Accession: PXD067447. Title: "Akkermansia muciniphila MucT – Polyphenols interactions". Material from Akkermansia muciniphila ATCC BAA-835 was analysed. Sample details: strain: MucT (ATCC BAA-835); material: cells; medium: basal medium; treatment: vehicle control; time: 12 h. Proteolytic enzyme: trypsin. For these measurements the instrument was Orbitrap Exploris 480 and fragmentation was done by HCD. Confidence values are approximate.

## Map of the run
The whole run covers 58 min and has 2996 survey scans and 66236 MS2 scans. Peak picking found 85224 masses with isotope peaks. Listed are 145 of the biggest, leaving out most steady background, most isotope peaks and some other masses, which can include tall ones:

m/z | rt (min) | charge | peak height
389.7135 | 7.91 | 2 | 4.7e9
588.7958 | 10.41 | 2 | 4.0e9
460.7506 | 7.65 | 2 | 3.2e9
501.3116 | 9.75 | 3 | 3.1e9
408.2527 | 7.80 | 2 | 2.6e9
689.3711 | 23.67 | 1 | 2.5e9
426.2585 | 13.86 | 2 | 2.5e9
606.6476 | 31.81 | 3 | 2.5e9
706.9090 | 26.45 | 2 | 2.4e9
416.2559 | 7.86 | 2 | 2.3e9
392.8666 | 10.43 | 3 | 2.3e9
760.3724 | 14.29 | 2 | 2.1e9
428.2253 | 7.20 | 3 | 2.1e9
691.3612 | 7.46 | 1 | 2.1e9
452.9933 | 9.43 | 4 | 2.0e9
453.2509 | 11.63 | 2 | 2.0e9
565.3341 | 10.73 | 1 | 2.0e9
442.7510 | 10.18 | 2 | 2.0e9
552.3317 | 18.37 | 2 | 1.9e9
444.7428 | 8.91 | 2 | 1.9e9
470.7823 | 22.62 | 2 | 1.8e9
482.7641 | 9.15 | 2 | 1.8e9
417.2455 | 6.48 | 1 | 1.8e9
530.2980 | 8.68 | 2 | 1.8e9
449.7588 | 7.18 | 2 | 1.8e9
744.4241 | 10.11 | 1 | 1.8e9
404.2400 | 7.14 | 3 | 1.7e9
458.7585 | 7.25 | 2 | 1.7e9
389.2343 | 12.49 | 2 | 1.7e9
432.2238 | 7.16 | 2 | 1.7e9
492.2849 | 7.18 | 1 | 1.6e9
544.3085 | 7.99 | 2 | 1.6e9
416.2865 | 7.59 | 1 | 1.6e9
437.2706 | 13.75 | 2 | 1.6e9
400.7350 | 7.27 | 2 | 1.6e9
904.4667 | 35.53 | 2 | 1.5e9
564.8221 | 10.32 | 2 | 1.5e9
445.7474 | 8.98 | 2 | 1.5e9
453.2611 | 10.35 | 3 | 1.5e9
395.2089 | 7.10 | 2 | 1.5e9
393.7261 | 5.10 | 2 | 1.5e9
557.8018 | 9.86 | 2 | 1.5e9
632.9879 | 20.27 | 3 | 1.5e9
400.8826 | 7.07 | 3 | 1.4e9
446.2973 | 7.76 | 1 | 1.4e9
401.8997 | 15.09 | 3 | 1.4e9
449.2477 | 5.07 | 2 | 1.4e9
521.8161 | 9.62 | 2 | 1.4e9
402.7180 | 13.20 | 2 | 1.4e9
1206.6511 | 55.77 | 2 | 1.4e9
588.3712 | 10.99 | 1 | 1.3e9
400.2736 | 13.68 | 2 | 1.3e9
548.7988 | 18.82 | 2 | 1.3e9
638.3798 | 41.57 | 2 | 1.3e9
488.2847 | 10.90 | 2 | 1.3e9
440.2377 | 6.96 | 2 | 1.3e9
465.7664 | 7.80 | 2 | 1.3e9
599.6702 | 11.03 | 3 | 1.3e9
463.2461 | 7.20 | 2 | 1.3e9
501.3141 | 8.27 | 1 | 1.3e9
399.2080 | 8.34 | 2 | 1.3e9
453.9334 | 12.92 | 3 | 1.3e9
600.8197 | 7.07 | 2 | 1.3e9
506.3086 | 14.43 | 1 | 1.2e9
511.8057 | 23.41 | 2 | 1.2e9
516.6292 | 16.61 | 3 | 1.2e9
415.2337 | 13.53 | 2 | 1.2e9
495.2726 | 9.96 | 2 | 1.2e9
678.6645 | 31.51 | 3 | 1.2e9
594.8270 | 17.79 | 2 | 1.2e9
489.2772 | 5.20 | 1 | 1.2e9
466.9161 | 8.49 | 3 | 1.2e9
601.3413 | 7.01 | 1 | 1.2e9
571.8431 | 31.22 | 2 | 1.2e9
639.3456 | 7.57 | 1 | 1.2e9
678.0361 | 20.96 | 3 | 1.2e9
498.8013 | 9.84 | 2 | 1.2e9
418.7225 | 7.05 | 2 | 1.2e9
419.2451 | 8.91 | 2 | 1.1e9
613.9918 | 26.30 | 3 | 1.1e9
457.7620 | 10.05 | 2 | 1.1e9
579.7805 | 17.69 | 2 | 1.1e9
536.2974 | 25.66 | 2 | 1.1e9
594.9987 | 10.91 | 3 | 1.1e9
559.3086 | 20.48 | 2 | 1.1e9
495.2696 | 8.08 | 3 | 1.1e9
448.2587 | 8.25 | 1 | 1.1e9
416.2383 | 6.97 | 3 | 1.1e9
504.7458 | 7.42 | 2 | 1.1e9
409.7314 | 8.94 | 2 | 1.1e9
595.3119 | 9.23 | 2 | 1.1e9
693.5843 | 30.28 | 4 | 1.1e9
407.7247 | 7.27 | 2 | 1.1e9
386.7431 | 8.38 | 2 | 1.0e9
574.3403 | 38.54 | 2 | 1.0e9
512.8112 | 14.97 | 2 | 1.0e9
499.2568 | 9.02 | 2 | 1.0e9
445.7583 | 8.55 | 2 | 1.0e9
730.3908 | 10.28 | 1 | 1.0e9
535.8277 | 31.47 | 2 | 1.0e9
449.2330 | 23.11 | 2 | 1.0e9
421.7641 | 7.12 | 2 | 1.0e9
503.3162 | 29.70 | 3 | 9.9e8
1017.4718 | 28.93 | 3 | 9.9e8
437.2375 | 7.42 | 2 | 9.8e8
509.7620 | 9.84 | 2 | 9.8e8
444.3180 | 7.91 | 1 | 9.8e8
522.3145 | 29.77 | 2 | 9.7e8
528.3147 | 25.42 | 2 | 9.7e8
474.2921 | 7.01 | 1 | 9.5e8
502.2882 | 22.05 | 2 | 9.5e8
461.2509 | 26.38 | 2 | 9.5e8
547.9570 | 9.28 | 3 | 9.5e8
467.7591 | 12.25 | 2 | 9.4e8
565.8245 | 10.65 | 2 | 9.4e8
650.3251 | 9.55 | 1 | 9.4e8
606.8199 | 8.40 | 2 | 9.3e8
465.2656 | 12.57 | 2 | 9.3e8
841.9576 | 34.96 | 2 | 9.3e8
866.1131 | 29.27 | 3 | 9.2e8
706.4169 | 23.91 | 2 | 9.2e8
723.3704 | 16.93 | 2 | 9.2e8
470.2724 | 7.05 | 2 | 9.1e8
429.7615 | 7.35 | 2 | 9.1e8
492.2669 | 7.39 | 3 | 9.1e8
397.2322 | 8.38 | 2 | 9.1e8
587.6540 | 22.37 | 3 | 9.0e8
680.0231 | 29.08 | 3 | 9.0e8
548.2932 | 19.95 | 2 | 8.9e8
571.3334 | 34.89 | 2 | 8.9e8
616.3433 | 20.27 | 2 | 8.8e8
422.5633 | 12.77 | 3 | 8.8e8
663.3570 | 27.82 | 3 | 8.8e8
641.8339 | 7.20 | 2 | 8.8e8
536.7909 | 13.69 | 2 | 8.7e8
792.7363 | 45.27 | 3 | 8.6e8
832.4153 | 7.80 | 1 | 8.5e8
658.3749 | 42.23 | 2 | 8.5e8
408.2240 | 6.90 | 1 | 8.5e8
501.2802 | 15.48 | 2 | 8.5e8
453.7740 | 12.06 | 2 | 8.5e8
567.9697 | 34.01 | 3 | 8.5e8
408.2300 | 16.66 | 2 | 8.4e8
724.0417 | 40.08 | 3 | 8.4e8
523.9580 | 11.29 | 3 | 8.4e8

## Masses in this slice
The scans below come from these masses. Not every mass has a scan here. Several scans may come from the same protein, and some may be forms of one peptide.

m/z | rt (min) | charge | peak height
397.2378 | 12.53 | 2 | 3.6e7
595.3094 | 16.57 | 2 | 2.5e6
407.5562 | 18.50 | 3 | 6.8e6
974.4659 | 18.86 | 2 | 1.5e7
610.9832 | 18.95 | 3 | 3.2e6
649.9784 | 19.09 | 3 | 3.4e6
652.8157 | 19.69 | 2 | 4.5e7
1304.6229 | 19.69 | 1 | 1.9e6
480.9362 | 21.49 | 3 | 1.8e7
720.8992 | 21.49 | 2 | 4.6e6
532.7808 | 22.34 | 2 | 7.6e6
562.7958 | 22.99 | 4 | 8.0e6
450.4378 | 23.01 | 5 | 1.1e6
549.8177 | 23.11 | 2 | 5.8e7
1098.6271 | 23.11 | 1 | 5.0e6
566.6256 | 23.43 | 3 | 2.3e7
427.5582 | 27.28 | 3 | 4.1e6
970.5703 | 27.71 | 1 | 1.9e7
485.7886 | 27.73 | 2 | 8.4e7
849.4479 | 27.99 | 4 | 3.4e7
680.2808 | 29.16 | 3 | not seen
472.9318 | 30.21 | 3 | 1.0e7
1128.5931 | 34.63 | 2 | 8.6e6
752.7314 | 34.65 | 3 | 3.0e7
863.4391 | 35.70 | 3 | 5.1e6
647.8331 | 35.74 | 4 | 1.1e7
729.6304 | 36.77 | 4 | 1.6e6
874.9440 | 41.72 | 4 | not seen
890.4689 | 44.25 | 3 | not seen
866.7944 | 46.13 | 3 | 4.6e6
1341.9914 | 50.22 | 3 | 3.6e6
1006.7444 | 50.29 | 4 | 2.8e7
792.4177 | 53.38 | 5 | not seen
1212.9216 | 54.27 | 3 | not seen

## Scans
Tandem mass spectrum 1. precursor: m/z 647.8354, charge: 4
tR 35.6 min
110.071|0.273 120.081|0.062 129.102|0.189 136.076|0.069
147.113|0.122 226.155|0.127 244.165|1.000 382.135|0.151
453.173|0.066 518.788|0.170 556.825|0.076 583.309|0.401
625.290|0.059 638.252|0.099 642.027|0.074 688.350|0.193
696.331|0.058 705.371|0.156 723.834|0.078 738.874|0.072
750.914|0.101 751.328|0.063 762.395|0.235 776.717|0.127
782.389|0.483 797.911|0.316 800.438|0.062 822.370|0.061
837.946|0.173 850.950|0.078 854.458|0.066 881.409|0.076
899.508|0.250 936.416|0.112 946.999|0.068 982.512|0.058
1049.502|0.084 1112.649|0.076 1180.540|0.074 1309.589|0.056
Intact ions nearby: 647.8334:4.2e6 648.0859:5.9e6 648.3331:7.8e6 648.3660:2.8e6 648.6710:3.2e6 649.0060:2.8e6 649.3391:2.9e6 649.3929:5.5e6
Candidate: NAFRPLTVHEMLNALNAAHEDPK
Confidence in the match: secure
Could also be: -
Peak assignments:
immonium H 110.071
immonium F 120.081
y1-H2O+ 129.102
y1+ 147.113
y2-H2O+ 226.155
y2+ 244.165
internal-HED 382.135
internal-AHED 453.173
b9++ 518.788
b10++ 583.309
y5+ 625.290
y6+ 696.331
b12++ 705.371
b13++ 762.395
b21+++ 782.389
b14++ 797.911
b7+ 800.438
b15++ 854.458
y8+ 881.409
b8+ 899.508
b17++ 946.999
b18++ 982.512

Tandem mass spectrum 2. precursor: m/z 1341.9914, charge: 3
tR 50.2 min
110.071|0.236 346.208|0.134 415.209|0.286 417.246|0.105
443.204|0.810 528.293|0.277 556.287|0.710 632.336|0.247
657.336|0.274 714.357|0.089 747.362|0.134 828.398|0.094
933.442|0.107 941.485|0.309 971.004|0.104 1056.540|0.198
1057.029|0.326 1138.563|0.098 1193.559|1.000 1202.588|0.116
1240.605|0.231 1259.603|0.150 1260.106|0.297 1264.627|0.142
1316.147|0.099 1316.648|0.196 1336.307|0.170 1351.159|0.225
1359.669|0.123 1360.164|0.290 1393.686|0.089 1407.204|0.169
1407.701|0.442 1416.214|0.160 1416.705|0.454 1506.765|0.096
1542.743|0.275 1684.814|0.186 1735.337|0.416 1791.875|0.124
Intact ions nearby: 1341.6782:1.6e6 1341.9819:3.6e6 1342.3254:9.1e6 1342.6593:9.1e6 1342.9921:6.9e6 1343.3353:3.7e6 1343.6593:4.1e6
Candidate: AYAHITGGGLPENLERFLGDYGADLSIPYWDNTAAQK
Confidence in the match: probable
Could also be: -
Peak assignments:
immonium H 110.071
y3+ 346.208
a4+ 415.209
y4+ 417.246
b4+ 443.204
a5+ 528.293
b5+ 556.287
y6+ 632.336
b6+ 657.336
b7+ 714.357
y7+ 747.362
b9+ 828.398
y8+ 933.442
b10+ 941.485
y10+ 1193.559
b24++ 1259.603
b24++ isotope 1260.106
b25++ 1316.147
b25++ isotope 1316.648
p-NH3+++ 1336.307
b26-NH3++ 1351.159
b26++ 1359.669
b26++ isotope 1360.164
y12+ 1393.686
b27-H2O++ 1407.204
b27-NH3++ 1407.701
b27++ 1416.214
b27++ isotope 1416.705
y13+ 1506.765

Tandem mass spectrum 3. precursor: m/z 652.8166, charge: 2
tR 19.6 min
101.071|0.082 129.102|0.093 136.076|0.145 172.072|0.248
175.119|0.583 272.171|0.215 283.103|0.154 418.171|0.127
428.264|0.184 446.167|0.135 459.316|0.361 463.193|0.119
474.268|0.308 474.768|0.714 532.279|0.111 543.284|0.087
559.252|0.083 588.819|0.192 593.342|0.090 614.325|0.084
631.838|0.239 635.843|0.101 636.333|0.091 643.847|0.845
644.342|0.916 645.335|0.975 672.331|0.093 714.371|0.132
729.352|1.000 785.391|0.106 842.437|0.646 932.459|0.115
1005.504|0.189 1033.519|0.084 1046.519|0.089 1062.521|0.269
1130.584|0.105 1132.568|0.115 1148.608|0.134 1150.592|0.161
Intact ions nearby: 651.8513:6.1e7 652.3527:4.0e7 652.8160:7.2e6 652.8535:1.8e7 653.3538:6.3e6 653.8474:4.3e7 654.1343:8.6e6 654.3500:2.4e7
Candidate: GNAGYIGEDGVPR
Confidence in the match: secure
Could also be: -
Peak assignments:
immonium Y 136.076
b2+ 172.072
y1+ 175.119
y2+ 272.171
b4-NH3+ 283.103
y4+ 428.264
b5-NH3+ 446.167
b5+ 463.193
y5+ 543.284
b6-NH3+ 559.252
y6+ 672.331
y7+ 729.352
y8+ 842.437
y9+ 1005.504
y10+ 1062.521

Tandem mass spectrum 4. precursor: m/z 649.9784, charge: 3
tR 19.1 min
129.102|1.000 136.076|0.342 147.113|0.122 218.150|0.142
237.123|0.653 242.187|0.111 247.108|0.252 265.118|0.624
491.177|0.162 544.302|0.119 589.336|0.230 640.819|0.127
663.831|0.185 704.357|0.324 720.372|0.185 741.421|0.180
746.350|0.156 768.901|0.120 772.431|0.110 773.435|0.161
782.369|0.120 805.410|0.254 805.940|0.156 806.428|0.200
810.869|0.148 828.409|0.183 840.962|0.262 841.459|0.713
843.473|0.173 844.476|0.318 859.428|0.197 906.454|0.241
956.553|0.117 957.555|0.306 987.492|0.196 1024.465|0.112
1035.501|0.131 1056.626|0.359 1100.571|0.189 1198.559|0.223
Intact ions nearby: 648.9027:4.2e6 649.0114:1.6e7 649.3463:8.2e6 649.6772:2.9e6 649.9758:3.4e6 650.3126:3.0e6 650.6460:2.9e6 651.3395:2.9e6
Candidate: EYTDIKYETTDNGSIAK
Confidence in the match: secure
Could also be: -
Peak assignments:
y1-H2O+ 129.102
immonium Y 136.076
y1+ 147.113
y2+ 218.150
a2+ 265.118
b4-H2O+ 491.177
y6+ 589.336
y12++ 663.831
y7+ 704.357
y13++ 720.372
y8+ 805.410
y15++ 828.409
y9+ 906.454
b8-H2O+ 1024.465
y10+ 1035.501
y11+ 1198.559

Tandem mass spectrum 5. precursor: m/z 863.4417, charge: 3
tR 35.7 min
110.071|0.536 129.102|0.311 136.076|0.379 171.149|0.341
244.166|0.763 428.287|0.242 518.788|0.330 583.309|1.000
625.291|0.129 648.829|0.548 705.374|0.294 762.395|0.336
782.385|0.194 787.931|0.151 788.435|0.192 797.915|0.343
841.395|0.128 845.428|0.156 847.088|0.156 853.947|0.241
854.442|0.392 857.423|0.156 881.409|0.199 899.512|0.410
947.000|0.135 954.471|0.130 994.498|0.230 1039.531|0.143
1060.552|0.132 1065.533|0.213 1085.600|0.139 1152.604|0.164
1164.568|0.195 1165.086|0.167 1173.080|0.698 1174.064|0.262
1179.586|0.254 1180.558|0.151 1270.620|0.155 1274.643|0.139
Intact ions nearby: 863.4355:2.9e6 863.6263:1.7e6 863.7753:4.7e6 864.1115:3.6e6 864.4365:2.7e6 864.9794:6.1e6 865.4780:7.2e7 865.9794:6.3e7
Same neutral mass as scan 1, in a different charge state and at about the same time. Recurring here: scan 1's b10++, b12++, b13++, b14++, b17++, y2+, y5+ and y8+.
Candidate: NAFRPLTVHEMLNALNAAHEDPK
Confidence in the match: secure
Could also be: -
Peak assignments:
immonium H 110.071
y1-H2O+ 129.102
y2+ 244.166
b9++ 518.788
b10++ 583.309
y5+ 625.291
b11++ 648.829
b12++ 705.374
b13++ 762.395
b14++ 797.915
y8+ 881.409
b8+ 899.512
b17++ 947.000
y9+ 994.498
y10+ 1065.533
b21-NH3++ 1164.568
b21++ 1173.080
y11+ 1179.586
y12-H2O+ 1274.643

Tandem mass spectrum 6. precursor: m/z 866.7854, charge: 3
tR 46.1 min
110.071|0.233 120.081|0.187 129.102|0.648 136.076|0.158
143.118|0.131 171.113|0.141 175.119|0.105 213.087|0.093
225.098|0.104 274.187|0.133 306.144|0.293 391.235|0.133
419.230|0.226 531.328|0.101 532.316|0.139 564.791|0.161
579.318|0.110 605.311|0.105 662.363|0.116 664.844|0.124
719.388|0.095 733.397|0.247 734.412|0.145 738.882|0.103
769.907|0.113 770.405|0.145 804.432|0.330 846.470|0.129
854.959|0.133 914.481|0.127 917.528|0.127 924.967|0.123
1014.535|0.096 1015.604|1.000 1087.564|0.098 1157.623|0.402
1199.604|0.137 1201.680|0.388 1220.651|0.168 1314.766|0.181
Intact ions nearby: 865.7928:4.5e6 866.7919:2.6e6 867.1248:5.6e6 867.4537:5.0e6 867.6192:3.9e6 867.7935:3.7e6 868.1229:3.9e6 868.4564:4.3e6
Candidate: AVLGKGMADAVDALEPDVLCLQEIK
Confidence in the match: probable
Could also be: -
Peak assignments:
y1-H2O+ 129.102
a2+ 143.118
b2+ 171.113
b12++ 564.791
y10++ 579.318
y6+ 733.397
b16++ 769.907
b16++ isotope 770.405
y7+ 846.470
b10+ 914.481
b19-NH3++ 924.967
y10+ 1157.623
b13+ 1199.604
Likely interfering peptide: YAAILWPALFGINKR, charge 2, m/z 867.00; its peaks: y1+ 175.119, b3+ 306.144, b4+ 419.230, b5+ 532.316, y9+ 1015.604, y10+ 1201.680, y11+ 1314.766

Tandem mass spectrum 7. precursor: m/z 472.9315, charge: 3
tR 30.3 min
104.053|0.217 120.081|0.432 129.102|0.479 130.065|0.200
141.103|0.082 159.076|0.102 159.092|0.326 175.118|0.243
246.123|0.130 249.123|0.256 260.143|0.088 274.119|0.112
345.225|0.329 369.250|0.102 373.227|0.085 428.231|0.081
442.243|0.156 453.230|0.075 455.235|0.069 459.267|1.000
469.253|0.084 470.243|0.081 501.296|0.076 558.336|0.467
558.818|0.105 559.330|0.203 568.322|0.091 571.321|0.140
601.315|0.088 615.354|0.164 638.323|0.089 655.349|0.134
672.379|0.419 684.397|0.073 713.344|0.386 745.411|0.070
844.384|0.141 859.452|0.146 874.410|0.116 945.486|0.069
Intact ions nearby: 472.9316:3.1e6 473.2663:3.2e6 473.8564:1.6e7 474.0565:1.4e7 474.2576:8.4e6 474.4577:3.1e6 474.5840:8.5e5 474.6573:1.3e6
Candidate: MKLVSWNVNGLR
Confidence in the match: secure
Could also be: -
Peak assignments:
immonium M 104.053
immonium W 159.092
y1+ 175.118
internal-SW-CO 246.123
b2+ 260.143
internal-SW 274.119
y3+ 345.225
b3+ 373.227
y4-NH3+ 442.243
y4+ 459.267
y5+ 558.336
b5+ 559.330
y6-NH3+ 655.349
y6+ 672.379
b6+ 745.411
b7+ 859.452
y8+ 945.486

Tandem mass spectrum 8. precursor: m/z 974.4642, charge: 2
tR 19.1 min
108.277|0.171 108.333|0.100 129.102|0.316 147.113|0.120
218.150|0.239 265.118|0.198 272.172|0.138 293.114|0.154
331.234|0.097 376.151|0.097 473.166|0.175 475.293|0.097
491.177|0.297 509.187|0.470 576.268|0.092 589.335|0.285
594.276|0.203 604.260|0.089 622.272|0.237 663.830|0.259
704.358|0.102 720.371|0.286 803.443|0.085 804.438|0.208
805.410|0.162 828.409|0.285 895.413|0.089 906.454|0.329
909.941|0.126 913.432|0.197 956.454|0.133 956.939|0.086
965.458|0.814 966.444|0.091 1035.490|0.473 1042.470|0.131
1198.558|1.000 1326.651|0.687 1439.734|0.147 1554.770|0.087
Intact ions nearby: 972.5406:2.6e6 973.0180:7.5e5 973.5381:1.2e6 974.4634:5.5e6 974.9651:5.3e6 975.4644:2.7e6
Same neutral mass as scan 4, at another charge and at about the same time. Recurring here: that scan's y7+, y8+, y9+, y10+, y11+, y12++, y13++ and y15++.
Candidate: EYTDIKYETTDNGSIAK
Confidence in the match: secure
Could also be: -
Peak assignments:
y1-H2O+ 129.102
y1+ 147.113
y2+ 218.150
a2+ 265.118
b2+ 293.114
y3+ 331.234
b3-H2O+ 376.151
y5+ 475.293
b4-H2O+ 491.177
b4+ 509.187
y6+ 589.335
a5+ 594.276
b5-H2O+ 604.260
b5+ 622.272
y12++ 663.830
y7+ 704.358
y13++ 720.371
y8+ 805.410
y15++ 828.409
b7-H2O+ 895.413
y9+ 906.454
y16++ 909.941
b7+ 913.432
p-H2O++ 965.458
y10+ 1035.490
b8+ 1042.470
y11+ 1198.558
y12+ 1326.651
y13+ 1439.734
y14+ 1554.770

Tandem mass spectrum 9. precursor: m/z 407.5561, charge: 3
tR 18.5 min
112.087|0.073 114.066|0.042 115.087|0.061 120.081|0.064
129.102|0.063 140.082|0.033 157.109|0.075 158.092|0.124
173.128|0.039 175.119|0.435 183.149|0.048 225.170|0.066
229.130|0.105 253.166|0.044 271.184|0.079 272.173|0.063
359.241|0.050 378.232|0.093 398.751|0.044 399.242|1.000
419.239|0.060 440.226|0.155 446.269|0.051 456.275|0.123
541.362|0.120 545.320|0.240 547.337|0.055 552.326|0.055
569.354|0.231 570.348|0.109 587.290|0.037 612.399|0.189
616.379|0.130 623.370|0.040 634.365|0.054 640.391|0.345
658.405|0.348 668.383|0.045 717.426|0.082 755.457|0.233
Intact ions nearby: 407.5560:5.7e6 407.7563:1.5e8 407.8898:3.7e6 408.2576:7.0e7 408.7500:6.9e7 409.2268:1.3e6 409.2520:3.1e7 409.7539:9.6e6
Candidate: RAPDFSKFPR
Confidence in the match: secure
Could also be: -
Peak assignments:
immonium R-NH3 112.087
immonium F 120.081
y1-H2O+ 157.109
y1-NH3+ 158.092
y1+ 175.119
y2+ 272.173
y3+ 419.239
b4+ 440.226
y4+ 547.337
b5+ 587.290
y5+ 634.365

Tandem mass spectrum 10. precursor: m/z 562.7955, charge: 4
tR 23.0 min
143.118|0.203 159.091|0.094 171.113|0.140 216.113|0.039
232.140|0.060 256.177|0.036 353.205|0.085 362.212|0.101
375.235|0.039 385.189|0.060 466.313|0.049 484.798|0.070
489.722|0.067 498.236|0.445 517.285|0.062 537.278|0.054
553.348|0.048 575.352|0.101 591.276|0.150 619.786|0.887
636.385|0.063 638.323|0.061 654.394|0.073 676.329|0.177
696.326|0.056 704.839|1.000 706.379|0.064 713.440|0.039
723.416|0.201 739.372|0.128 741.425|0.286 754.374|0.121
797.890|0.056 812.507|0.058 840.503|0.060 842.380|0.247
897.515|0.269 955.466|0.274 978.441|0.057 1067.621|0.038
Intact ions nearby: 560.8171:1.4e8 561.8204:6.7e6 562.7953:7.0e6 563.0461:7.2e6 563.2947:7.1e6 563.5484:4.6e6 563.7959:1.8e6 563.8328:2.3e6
Candidate: VRPLSTSVGIGWPEHDREGR
Confidence in the match: secure
Could also be: -
Peak assignments:
internal-GI-CO 143.118
immonium W 159.091
internal-GI 171.113
y2+ 232.140
b2+ 256.177
b7-H2O++ 362.212
y6++ 385.189
b4+ 466.313
y8-NH3++ 489.722
y8++ 498.236
y4+ 517.285
b5+ 553.348
y9++ 591.276
y10++ 619.786
b6-H2O+ 636.385
b6+ 654.394
y11++ 676.329
y12-NH3++ 696.326
y12++ 704.839
b7-H2O+ 723.416
b7+ 741.425
y13++ 754.374
y14++ 797.890
b9+ 897.515
y8-NH3+ 978.441
b11+ 1067.621

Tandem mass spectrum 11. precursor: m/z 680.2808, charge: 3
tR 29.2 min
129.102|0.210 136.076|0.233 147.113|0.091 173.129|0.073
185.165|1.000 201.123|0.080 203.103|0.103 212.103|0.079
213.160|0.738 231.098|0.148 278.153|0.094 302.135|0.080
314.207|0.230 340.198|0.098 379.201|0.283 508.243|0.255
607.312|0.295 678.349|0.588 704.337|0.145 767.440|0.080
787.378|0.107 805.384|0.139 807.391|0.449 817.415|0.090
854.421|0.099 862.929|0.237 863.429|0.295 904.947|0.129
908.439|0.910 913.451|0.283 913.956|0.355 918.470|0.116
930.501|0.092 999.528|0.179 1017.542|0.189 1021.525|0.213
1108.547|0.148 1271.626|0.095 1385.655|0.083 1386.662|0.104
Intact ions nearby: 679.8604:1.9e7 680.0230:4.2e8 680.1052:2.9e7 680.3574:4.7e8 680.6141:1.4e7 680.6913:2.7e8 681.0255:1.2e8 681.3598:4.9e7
Candidate: not identified
Some peaks fit a peptide that may have been co-isolated: LVTPNKNYSITEAVETMK, charge 3, m/z 680.02; its peaks: y1+ 147.113, b2+ 213.160, y2+ 278.153, b3+ 314.207, y3+ 379.201, y4+ 508.243, y5+ 607.312, y6+ 678.349, b7+ 767.440, y7+ 807.391, y8+ 908.439, b8+ 930.501, b9+ 1017.542, y9+ 1021.525, y11+ 1271.626, y12+ 1385.655

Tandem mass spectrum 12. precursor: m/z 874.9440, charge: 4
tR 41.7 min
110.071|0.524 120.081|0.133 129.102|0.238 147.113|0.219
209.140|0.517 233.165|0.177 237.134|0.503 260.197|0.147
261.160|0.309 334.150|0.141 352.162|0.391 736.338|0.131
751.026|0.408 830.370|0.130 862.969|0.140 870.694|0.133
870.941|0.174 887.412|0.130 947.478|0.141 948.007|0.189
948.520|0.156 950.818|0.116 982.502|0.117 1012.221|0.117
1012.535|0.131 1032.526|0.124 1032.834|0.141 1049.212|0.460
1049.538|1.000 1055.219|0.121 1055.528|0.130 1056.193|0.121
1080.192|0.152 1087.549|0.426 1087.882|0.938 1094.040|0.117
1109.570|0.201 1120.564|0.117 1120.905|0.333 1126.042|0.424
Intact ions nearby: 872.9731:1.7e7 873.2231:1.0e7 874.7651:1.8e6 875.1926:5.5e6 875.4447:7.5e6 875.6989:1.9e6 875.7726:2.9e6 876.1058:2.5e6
Candidate: HVDPQDRFNTFNMGIGWVAIVRPEDAEAALK
Confidence in the match: probable
Could also be: -
Peak assignments:
immonium H 110.071
immonium F 120.081
y1-H2O+ 129.102
y1+ 147.113
a2+ 209.140
b2+ 237.134
y2+ 260.197
b3-H2O+ 334.150
b3+ 352.162
b12++ 736.338
b14++ 830.370
y16++ 862.969
y29+++ 1087.549
y29+++ isotope 1087.882
y30+++ 1120.564
y30+++ isotope 1120.905

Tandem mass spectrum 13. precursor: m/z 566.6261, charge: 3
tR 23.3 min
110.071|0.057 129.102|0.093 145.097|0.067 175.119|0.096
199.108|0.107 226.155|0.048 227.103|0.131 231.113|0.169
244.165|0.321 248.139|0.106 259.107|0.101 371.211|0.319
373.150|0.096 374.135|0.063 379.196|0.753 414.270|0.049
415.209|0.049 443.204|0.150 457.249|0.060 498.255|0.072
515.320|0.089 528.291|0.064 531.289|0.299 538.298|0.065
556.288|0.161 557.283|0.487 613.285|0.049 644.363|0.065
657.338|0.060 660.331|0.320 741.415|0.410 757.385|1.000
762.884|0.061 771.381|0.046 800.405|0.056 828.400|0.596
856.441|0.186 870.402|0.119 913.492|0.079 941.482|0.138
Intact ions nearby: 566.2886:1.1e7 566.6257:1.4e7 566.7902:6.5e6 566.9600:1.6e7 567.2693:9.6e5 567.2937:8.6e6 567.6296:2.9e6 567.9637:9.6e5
Against scan 2, this peptide measures about 2326.10 Da lighter. Shared peaks include scan 2's b4+, b5+, b6+, b9+ and b10+.
Candidate: AYAHITGGGLPENLER
Confidence in the match: secure
Could also be: -
Peak assignments:
immonium H 110.071
y1+ 175.119
internal-PE-CO 199.108
internal-PE 227.103
y6++ 379.196
a4+ 415.209
b4+ 443.204
a5+ 528.291
y4+ 531.289
b5+ 556.288
b6+ 657.338
y5+ 660.331
y6+ 757.385
b8+ 771.381
a9+ 800.405
b9+ 828.400
a10+ 913.492
b10+ 941.482
Likely interfering peptide: QFDPETGLPK, charge 2, m/z 566.29; its peaks: y2+ 244.165, y4+ 414.270, y5+ 515.320, y6+ 644.363, y7+ 741.415, y8+ 856.441

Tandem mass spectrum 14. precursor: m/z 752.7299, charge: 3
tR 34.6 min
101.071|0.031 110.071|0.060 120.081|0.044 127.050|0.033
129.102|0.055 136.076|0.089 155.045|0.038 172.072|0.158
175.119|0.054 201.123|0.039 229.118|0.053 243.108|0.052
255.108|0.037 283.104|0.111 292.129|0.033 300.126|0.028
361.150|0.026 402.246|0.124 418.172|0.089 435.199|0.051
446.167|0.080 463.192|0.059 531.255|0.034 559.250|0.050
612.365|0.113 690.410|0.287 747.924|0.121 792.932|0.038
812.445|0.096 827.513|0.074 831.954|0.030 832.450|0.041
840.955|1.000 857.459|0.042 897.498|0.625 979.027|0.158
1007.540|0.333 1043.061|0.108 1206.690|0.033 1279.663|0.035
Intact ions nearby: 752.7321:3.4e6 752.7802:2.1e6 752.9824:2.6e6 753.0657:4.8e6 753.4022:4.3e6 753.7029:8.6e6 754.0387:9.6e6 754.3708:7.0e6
Against scan 3, this peptide measures about 951.55 Da heavier. Shared peaks include scan 3's b2+, b5+ and y1+.
Candidate: GNAGYIGEDGVPRLNILDVQR
Confidence in the match: secure
Could also be: -
Peak assignments:
immonium Q 101.071
immonium Y 136.076
b2-NH3+ 155.045
b2+ 172.072
y1+ 175.119
internal-LD-CO 201.123
internal-LD 229.118
b3+ 243.108
b4-NH3+ 283.104
internal-AGY 292.129
y3+ 402.246
a5+ 435.199
b5-NH3+ 446.167
b5+ 463.192
b6-NH3+ 559.250
y10++ 612.365
y12++ 690.410
y13++ 747.924
y14++ 812.445
y15-H2O++ 831.954
y15-H2O++ isotope 832.450
y15++ 840.955
y16++ 897.498
y17++ 979.027
y18++ 1007.540
y19++ 1043.061
y10-NH3+ 1206.690

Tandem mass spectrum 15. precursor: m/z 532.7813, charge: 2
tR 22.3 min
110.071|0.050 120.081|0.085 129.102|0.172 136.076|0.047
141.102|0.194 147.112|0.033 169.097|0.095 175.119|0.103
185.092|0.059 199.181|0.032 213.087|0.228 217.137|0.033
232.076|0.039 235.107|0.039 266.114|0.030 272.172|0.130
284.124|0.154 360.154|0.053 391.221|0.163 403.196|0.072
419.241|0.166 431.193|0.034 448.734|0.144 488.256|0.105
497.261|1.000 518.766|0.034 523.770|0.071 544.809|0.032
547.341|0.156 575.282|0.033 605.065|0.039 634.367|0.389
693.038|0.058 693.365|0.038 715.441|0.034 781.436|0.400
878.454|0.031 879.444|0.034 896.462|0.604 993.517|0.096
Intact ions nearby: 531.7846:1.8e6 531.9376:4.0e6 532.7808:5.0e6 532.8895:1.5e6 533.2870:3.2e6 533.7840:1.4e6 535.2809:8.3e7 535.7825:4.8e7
Relative to scan 9, the neutral mass is about 156.10 Da lighter. Recurring here: scan 9's y1+, y2+, y3+, y4+ and y5+. Moved by the same mass: that scan's b4+ to 284.124 (b3+ here), b5+ to 431.193 (b4+ here).
Candidate: APDFSKFPR
Confidence in the match: secure
Could also be: -
Peak assignments:
immonium F 120.081
a2+ 141.102
b2+ 169.097
y1+ 175.119
internal-PD-CO 185.092
internal-PD 213.087
internal-FS 235.107
b3-H2O+ 266.114
y2+ 272.172
b3+ 284.124
internal-PDF 360.154
y6++ 391.221
a4+ 403.196
y3+ 419.241
b4+ 431.193
y7++ 448.734
y8-H2O++ 488.256
y8++ 497.261
p-H2O++ 523.770
y4+ 547.341
internal-PDFSK 575.282
y5+ 634.367
y6+ 781.436
y7-H2O+ 878.454
y7-NH3+ 879.444
y7+ 896.462
y8+ 993.517

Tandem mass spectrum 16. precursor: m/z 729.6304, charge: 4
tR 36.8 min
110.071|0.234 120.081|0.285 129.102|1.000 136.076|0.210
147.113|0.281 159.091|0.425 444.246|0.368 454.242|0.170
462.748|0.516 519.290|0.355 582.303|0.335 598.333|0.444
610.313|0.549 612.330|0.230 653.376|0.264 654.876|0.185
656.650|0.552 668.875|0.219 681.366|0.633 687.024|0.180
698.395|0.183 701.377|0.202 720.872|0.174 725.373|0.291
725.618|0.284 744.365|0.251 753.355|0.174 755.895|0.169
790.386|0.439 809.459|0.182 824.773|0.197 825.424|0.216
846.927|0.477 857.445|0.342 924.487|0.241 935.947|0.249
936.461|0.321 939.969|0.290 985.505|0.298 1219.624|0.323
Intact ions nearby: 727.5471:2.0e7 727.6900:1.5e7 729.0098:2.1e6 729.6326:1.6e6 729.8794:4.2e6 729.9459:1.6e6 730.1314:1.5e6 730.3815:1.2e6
Candidate: ARPEQVKDLWISSWPHQLWNPAEK
Confidence in the match: secure
Could also be: -
Peak assignments:
immonium H 110.071
y1-H2O+ 129.102
y1+ 147.113
immonium W 159.091
y4+ 444.246
b4+ 454.242
b8++ 462.748
b9++ 519.290
b5+ 582.303
y10++ 610.313
b10++ 612.330
a6+ 653.376
b11++ 668.875
b6+ 681.366
b17+++ 687.024
p-NH3++++ 725.373
p-NH3++++ isotope 725.618
y6+ 744.365
b13++ 755.895
y13++ 790.386
b7+ 809.459
y14++ 846.927
y7+ 857.445
b8+ 924.487
y15++ 939.969
y8+ 985.505
y10+ 1219.624

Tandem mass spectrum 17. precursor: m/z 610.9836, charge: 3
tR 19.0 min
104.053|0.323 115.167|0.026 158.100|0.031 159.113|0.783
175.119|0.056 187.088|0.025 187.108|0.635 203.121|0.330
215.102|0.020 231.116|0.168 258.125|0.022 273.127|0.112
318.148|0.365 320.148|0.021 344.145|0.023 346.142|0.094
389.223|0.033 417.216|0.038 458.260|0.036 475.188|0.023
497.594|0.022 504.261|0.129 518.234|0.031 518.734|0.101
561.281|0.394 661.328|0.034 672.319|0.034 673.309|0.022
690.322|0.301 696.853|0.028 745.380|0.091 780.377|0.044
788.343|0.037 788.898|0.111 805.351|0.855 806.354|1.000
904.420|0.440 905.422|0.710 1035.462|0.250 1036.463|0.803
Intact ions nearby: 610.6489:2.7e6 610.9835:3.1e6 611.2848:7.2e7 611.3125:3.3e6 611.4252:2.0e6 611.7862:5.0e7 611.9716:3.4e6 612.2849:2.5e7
Candidate: no reliable match
Some peaks fit a peptide that may have been co-isolated: SVMVDEGPTMR, charge 2, m/z 611.28; its peaks: y1+ 175.119, b2+ 187.108, b3+ 318.148, b4+ 417.216, y4+ 504.261, y5+ 561.281, y6+ 690.322, y7+ 805.351, y8+ 904.420, y9+ 1035.462

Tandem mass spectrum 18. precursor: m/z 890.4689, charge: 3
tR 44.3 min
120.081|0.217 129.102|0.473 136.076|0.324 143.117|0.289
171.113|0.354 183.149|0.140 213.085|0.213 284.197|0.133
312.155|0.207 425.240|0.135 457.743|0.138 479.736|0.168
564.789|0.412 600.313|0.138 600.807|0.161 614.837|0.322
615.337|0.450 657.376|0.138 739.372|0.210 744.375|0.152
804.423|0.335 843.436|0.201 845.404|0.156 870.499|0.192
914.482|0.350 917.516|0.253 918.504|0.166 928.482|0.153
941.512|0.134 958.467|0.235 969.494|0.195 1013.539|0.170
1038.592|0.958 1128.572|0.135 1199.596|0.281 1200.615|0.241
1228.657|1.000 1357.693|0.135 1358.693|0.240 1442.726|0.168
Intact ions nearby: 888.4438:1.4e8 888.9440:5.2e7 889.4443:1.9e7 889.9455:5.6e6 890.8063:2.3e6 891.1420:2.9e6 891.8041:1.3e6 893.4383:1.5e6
Against scan 6, this peptide measures about 71.05 Da heavier. Recurring here: scan 6's b2+, b10+, b12++ and b13+. Shifted by that mass, divided by the ion's charge: scan 6's y7+ to 917.516, y10+ to 1228.657, y10++ to 614.837.
Candidate: AVLGKGMADAVDALEPDVLC(+71.04)LQEIK
Confidence in the match: favoured
Could also be: -
Peak assignments:
y1-H2O+ 129.102
a2+ 143.117
b2+ 171.113
internal-PD 213.085
b3+ 284.197
internal-PDV 312.155
internal-PDVL 425.240
b10++ 457.743
b12++ 564.789
b13++ 600.313
y10++ 614.837
y10++ isotope 615.337
b7+ 657.376
y6+ 804.423
b9+ 843.436
b10+ 914.482
y7+ 917.516
b11+ 1013.539
b12+ 1128.572
b13+ 1199.596
y10+ 1228.657
y11+ 1357.693

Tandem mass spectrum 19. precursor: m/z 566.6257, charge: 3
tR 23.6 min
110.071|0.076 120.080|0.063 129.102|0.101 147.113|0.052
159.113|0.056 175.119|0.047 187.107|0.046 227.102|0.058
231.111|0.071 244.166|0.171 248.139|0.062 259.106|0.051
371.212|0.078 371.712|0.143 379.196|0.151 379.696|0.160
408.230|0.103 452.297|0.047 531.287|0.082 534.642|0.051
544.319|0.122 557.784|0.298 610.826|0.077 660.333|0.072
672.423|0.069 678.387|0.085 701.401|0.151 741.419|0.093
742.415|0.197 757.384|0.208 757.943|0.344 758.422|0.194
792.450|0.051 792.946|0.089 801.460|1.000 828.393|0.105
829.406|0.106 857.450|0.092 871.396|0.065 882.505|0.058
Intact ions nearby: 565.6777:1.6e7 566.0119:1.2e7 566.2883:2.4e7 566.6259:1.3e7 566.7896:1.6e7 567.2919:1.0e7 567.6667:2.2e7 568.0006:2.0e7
Same precursor as scan 13 and at about the same time. Shared peaks include scan 13's b9+, y1+, y4+, y5+, y6+ and y6++.
Candidate: AYAHITGGGLPENLER
Confidence in the match: probable
Could also be: -
Peak assignments:
immonium H 110.071
y1+ 175.119
y6++ 379.196
y4+ 531.287
y5+ 660.333
y6+ 757.384
b9+ 828.393

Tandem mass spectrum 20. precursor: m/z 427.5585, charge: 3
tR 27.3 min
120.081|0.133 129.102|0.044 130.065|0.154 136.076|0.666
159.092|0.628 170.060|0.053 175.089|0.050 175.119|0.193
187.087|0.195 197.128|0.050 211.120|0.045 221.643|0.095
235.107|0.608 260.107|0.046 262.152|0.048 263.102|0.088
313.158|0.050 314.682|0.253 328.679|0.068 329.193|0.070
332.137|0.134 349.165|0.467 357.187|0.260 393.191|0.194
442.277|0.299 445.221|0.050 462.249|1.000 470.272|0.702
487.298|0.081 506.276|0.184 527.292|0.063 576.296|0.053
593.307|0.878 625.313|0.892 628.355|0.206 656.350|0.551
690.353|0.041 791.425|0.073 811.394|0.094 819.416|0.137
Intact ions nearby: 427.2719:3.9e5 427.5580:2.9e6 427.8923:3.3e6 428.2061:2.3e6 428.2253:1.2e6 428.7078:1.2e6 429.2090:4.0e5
Candidate: AREIWYLC(+71.04)R
Confidence in the match: probable
Could also be: -
Peak assignments:
immonium Y 136.076
immonium W 159.092
y2++ 175.089
y1+ 175.119
b2-NH3+ 211.120
y4++ 313.158
b5++ 328.679
a3+ 329.193
y2-NH3+ 332.137
y2+ 349.165
b3+ 357.187
a4+ 442.277
y3-NH3+ 445.221
y3+ 462.249
b4+ 470.272
y4+ 625.313
a5+ 628.355
b5+ 656.350
a6+ 791.425
y5+ 811.394
b6+ 819.416

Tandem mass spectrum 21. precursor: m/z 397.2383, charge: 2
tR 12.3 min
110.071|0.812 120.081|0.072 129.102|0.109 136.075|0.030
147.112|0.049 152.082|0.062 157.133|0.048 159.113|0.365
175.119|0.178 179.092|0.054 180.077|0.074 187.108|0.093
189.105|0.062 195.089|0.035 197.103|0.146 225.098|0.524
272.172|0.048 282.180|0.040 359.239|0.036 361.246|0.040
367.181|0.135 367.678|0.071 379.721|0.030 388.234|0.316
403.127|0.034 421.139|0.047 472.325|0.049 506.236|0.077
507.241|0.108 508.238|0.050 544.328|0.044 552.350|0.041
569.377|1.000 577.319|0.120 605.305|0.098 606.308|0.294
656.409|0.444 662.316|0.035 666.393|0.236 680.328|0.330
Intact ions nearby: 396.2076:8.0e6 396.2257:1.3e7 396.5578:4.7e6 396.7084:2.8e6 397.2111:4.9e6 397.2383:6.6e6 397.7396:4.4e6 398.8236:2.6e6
Candidate: HSPLALR
Confidence in the match: secure
Could also be: -
Peak assignments:
immonium H 110.071
y1+ 175.119
a2+ 197.103
b2+ 225.098
internal-PLA 282.180
y3+ 359.239
p-H2O++ 388.234
y4+ 472.325
y5-NH3+ 552.350
y5+ 569.377
y6+ 656.409

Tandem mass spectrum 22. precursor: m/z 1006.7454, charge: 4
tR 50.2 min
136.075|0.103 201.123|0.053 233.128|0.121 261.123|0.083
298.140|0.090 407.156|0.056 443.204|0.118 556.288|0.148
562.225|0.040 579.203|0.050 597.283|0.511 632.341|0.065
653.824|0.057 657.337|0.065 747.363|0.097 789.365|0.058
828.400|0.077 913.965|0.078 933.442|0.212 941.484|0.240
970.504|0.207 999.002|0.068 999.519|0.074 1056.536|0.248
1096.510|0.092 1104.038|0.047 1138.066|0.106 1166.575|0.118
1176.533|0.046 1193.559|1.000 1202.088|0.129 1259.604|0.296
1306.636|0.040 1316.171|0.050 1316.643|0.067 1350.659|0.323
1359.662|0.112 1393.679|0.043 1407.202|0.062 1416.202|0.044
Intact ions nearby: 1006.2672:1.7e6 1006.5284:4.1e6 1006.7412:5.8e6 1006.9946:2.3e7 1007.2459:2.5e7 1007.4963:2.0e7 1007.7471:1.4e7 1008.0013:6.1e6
The same neutral mass as scan 2, in a different charge state and at about the same time. Shared peaks include that scan's b24++, b26++, b27++, y6+, y7+, y8+, y10+ and y12+.
Candidate: AYAHITGGGLPENLERFLGDYGADLSIPYWDNTAAQK
Confidence in the match: secure
Could also be: -
Peak assignments:
immonium Y 136.075
internal-LS 201.123
internal-PY-CO 233.128
internal-PY 261.123
internal-DYGA 407.156
b4+ 443.204
b5+ 556.288
y10++ 597.283
y6+ 632.341
y11++ 653.824
b6+ 657.337
y7+ 747.363
b9+ 828.400
b17++ 913.965
y8+ 933.442
b10+ 941.484
b18++ 970.504
b20++ 1056.536
y9+ 1096.510
b21++ 1138.066
b22++ 1166.575
y10-NH3+ 1176.533
y10+ 1193.559
b23++ 1202.088
b24++ 1259.604
y11+ 1306.636
b26-H2O++ 1350.659
b26++ 1359.662
y12+ 1393.679
b27-H2O++ 1407.202
b27++ 1416.202

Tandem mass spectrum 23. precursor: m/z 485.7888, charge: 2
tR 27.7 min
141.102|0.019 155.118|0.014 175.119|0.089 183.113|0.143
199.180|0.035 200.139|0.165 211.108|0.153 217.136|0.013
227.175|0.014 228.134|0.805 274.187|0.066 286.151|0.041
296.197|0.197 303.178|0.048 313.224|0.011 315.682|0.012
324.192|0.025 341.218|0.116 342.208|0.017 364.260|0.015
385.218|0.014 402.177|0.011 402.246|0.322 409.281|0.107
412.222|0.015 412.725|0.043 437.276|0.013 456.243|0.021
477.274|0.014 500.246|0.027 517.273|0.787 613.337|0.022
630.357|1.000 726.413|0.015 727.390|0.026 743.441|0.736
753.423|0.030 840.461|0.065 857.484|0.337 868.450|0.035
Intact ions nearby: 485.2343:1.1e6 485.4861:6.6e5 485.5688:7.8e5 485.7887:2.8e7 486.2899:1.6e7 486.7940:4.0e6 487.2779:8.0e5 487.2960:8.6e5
Candidate: LNILDVQR
Confidence in the match: secure
Could also be: -
Peak assignments:
y1+ 175.119
internal-IL-CO 199.180
a2+ 200.139
b2-NH3+ 211.108
internal-IL 227.175
b2+ 228.134
y2-NH3+ 286.151
y2+ 303.178
a3+ 313.224
y5++ 315.682
b3-NH3+ 324.192
b3+ 341.218
y3-NH3+ 385.218
y3+ 402.246
b4-NH3+ 437.276
internal-NILD 456.243
p-NH3++ 477.274
y4-NH3+ 500.246
y4+ 517.273
y5-NH3+ 613.337
y5+ 630.357
y6-NH3+ 726.413
y6+ 743.441
y7-NH3+ 840.461
y7+ 857.484

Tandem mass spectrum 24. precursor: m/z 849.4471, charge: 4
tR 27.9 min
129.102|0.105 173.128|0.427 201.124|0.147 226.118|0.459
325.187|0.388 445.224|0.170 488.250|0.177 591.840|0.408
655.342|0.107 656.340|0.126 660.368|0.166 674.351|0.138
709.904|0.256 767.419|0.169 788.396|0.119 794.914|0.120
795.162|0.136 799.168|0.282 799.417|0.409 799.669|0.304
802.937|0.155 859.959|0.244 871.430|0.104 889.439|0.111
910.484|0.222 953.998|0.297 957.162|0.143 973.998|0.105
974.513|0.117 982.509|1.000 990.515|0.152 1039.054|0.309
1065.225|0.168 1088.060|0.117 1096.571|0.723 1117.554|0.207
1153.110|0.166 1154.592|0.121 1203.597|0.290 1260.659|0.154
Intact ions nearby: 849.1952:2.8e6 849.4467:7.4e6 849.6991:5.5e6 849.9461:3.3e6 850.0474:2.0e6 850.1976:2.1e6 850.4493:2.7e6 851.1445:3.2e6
Candidate: unknown

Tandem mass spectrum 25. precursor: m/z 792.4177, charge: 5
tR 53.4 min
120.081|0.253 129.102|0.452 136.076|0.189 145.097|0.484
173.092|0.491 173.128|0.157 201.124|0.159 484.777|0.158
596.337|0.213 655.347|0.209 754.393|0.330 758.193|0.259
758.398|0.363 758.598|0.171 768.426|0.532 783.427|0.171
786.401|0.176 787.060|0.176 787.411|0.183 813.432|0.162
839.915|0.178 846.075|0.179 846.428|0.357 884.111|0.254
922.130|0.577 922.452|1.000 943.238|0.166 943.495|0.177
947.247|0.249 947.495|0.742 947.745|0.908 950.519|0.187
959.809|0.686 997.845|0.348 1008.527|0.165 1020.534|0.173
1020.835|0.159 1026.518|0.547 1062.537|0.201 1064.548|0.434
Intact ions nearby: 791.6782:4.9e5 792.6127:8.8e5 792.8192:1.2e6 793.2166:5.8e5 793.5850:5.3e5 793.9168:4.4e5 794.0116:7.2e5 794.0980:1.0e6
Candidate: unknown

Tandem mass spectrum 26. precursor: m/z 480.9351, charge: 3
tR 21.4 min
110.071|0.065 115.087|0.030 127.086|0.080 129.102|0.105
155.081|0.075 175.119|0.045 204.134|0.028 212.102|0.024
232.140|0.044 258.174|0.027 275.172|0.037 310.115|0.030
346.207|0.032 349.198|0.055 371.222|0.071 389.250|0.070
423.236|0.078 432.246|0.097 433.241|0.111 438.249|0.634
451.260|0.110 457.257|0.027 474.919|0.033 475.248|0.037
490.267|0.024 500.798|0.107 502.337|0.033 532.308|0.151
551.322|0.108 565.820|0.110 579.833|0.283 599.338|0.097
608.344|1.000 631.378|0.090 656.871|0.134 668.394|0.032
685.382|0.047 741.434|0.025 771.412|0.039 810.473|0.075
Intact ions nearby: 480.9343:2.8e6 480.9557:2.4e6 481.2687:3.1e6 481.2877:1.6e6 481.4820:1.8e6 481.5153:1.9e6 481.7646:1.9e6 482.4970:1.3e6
Candidate: AGPGGTVIGTLREGR
Confidence in the match: secure
Could also be: -
Peak assignments:
internal-GP-CO 127.086
internal-GP 155.081
y1+ 175.119
internal-GPG 212.102
y2+ 232.140
y13+++ 438.249
y8++ 451.260
y14+++ 457.257
y9++ 500.798
y10++ 551.322
y11++ 579.833
y12-H2O++ 599.338
y12++ 608.344
y13++ 656.871
y14++ 685.382
y7-NH3+ 771.412
Likely interfering peptide: TQKLEPLVVSAAGK, charge 3, m/z 480.95; its peaks: y2+ 204.134, y3+ 275.172, y4+ 346.207, y5+ 433.241, y6+ 532.308, y7+ 631.378, b7+ 810.473

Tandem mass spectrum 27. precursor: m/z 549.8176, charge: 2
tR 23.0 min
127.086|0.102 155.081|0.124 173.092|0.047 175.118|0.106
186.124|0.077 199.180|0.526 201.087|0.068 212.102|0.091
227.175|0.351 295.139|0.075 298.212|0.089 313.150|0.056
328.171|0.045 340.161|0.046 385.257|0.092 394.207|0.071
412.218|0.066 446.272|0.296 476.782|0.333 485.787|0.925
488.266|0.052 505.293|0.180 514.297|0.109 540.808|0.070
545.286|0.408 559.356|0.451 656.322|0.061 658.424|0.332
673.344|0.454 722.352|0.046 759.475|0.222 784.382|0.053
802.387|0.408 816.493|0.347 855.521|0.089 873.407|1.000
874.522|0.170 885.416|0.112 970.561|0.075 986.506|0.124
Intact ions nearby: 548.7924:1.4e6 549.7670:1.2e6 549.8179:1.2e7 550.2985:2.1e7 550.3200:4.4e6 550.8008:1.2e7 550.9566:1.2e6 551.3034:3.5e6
Against scan 26, this peptide measures about 342.16 Da lighter. The peaks in common include scan 26's y1+. Shifted by that mass, divided by the ion's charge: that scan's y13++ to 485.787 (y10++ here), y14++ to 514.297 (y11++ here).
Candidate: AGPGGTVIGTLR
Confidence in the match: secure
Could also be: -
Peak assignments:
internal-GP-CO 127.086
internal-GP 155.081
y1+ 175.118
internal-GPG 212.102
internal-PGGT 313.150
b5+ 340.161
internal-PGGTV 412.218
y4+ 446.272
y10-H2O++ 476.782
y10++ 485.787
y11-H2O++ 505.293
y11++ 514.297
p-H2O++ 540.808
y5+ 559.356
y6+ 658.424
y7+ 759.475
y8+ 816.493
y10+ 970.561
Likely interfering peptide: LLAEQGCPLR, charge 2, m/z 550.30; its peaks: b2+ 227.175, b3+ 298.212, y3+ 385.257, y4+ 488.266, y5+ 545.286, y6+ 673.344, y7+ 802.387, y9+ 986.506

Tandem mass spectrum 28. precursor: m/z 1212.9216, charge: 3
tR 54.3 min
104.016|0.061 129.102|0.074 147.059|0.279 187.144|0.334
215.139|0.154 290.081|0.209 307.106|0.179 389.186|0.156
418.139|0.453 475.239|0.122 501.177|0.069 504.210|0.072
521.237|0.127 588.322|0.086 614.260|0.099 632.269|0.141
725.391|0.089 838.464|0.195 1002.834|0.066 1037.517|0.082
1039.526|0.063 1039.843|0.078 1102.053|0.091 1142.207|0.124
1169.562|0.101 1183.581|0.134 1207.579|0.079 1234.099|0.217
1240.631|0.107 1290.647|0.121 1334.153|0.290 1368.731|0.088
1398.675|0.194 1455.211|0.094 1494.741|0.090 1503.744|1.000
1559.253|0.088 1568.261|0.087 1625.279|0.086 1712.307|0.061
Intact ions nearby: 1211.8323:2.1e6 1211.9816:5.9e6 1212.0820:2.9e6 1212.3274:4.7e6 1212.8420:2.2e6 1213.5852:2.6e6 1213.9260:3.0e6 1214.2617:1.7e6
Candidate: no peptide assigned

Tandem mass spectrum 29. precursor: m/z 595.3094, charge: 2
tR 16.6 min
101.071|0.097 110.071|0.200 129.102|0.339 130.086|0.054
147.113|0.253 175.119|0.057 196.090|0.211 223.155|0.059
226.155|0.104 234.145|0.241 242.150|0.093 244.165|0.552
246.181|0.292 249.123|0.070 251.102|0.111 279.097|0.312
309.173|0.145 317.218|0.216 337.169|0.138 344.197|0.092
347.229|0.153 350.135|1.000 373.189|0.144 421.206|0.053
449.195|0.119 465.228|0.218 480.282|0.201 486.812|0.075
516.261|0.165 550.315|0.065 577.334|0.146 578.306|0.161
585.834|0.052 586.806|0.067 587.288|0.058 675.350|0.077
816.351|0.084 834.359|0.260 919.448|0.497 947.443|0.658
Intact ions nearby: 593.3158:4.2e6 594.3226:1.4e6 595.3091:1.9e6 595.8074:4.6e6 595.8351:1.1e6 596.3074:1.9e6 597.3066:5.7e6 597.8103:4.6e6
Candidate: no reliable match

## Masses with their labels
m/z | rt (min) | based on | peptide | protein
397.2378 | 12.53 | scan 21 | HSPLALR | menB
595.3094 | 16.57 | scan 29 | no label | -
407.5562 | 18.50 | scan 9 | RAPDFSKFPR | menB
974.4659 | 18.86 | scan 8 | EYTDIKYETTDNGSIAK | menB
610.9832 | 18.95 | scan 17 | no label | -
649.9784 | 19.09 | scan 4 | EYTDIKYETTDNGSIAK | menB
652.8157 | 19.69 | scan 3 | GNAGYIGEDGVPR | menB
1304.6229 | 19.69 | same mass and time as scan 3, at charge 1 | GNAGYIGEDGVPR | menB
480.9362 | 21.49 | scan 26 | AGPGGTVIGTLREGR | Phosphoribosylformylglycinamidine cyclo-ligase (B2UNI3)
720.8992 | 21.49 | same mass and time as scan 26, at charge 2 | AGPGGTVIGTLREGR | Phosphoribosylformylglycinamidine cyclo-ligase (B2UNI3)
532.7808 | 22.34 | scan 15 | APDFSKFPR | menB
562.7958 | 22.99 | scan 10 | VRPLSTSVGIGWPEHDREGR | Exodeoxyribonuclease III Xth (B2UQQ5)
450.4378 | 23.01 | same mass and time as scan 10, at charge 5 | VRPLSTSVGIGWPEHDREGR | Exodeoxyribonuclease III Xth (B2UQQ5)
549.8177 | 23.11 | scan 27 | AGPGGTVIGTLR | Phosphoribosylformylglycinamidine cyclo-ligase (B2UNI3)
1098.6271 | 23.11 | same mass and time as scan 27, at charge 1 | AGPGGTVIGTLR | Phosphoribosylformylglycinamidine cyclo-ligase (B2UNI3)
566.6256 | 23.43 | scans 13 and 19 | AYAHITGGGLPENLER | Phosphoribosylformylglycinamidine cyclo-ligase (B2UNI3)
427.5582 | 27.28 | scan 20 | AREIWYLC(+71.04)R | menB
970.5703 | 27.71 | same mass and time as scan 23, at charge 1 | LNILDVQR | menB
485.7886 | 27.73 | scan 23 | LNILDVQR | menB
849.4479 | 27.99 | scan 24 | no label | -
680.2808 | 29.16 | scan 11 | no label | -
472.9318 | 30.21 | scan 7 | MKLVSWNVNGLR | Exodeoxyribonuclease III Xth (B2UQQ5)
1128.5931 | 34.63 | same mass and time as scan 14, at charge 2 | GNAGYIGEDGVPRLNILDVQR | menB
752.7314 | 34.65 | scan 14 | GNAGYIGEDGVPRLNILDVQR | menB
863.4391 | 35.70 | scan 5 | NAFRPLTVHEMLNALNAAHEDPK | menB
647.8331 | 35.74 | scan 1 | NAFRPLTVHEMLNALNAAHEDPK | menB
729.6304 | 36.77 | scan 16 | ARPEQVKDLWISSWPHQLWNPAEK | Exodeoxyribonuclease III Xth (B2UQQ5)
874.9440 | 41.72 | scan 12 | HVDPQDRFNTFNMGIGWVAIVRPEDAEAALK | Phosphoribosylformylglycinamidine cyclo-ligase (B2UNI3)
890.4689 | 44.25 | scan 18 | AVLGKGMADAVDALEPDVLC(+71.04)LQEIK (uncertain) | Exodeoxyribonuclease III Xth (B2UQQ5), if the peptide is right
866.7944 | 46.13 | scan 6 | AVLGKGMADAVDALEPDVLCLQEIK | Exodeoxyribonuclease III Xth (B2UQQ5)
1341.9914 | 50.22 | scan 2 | AYAHITGGGLPENLERFLGDYGADLSIPYWDNTAAQK | Phosphoribosylformylglycinamidine cyclo-ligase (B2UNI3)
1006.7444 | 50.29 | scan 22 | AYAHITGGGLPENLERFLGDYGADLSIPYWDNTAAQK | Phosphoribosylformylglycinamidine cyclo-ligase (B2UNI3)
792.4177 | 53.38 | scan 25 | no label | -
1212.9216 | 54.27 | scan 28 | no label | -

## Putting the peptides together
- Scans 1, 3, 4, 5, 8, 9, 14, 15, 20, 21 and 23: 9 peptides of 1,4-dihydroxy-2-naphthoyl-CoA synthase (menB, B2UMY4). These scans cover residues 10-26, 36-58, 82-102, 169-177, 213-219 and 263-272 of its 274 residues.
- Scans 2, 12, 13, 19, 22, 26 and 27: 5 peptides of Phosphoribosylformylglycinamidine cyclo-ligase (Amuc_0457, B2UNI3). These scans cover residues 239-275 and 279-324 of its 333 residues.
- Scans 6, 7, 10 and 16: 4 peptides of Exodeoxyribonuclease III Xth (Amuc_0958, B2UQQ5). These scans cover residues 1-61 and 73-92 of its 253 residues. Scan 18 may belong here too.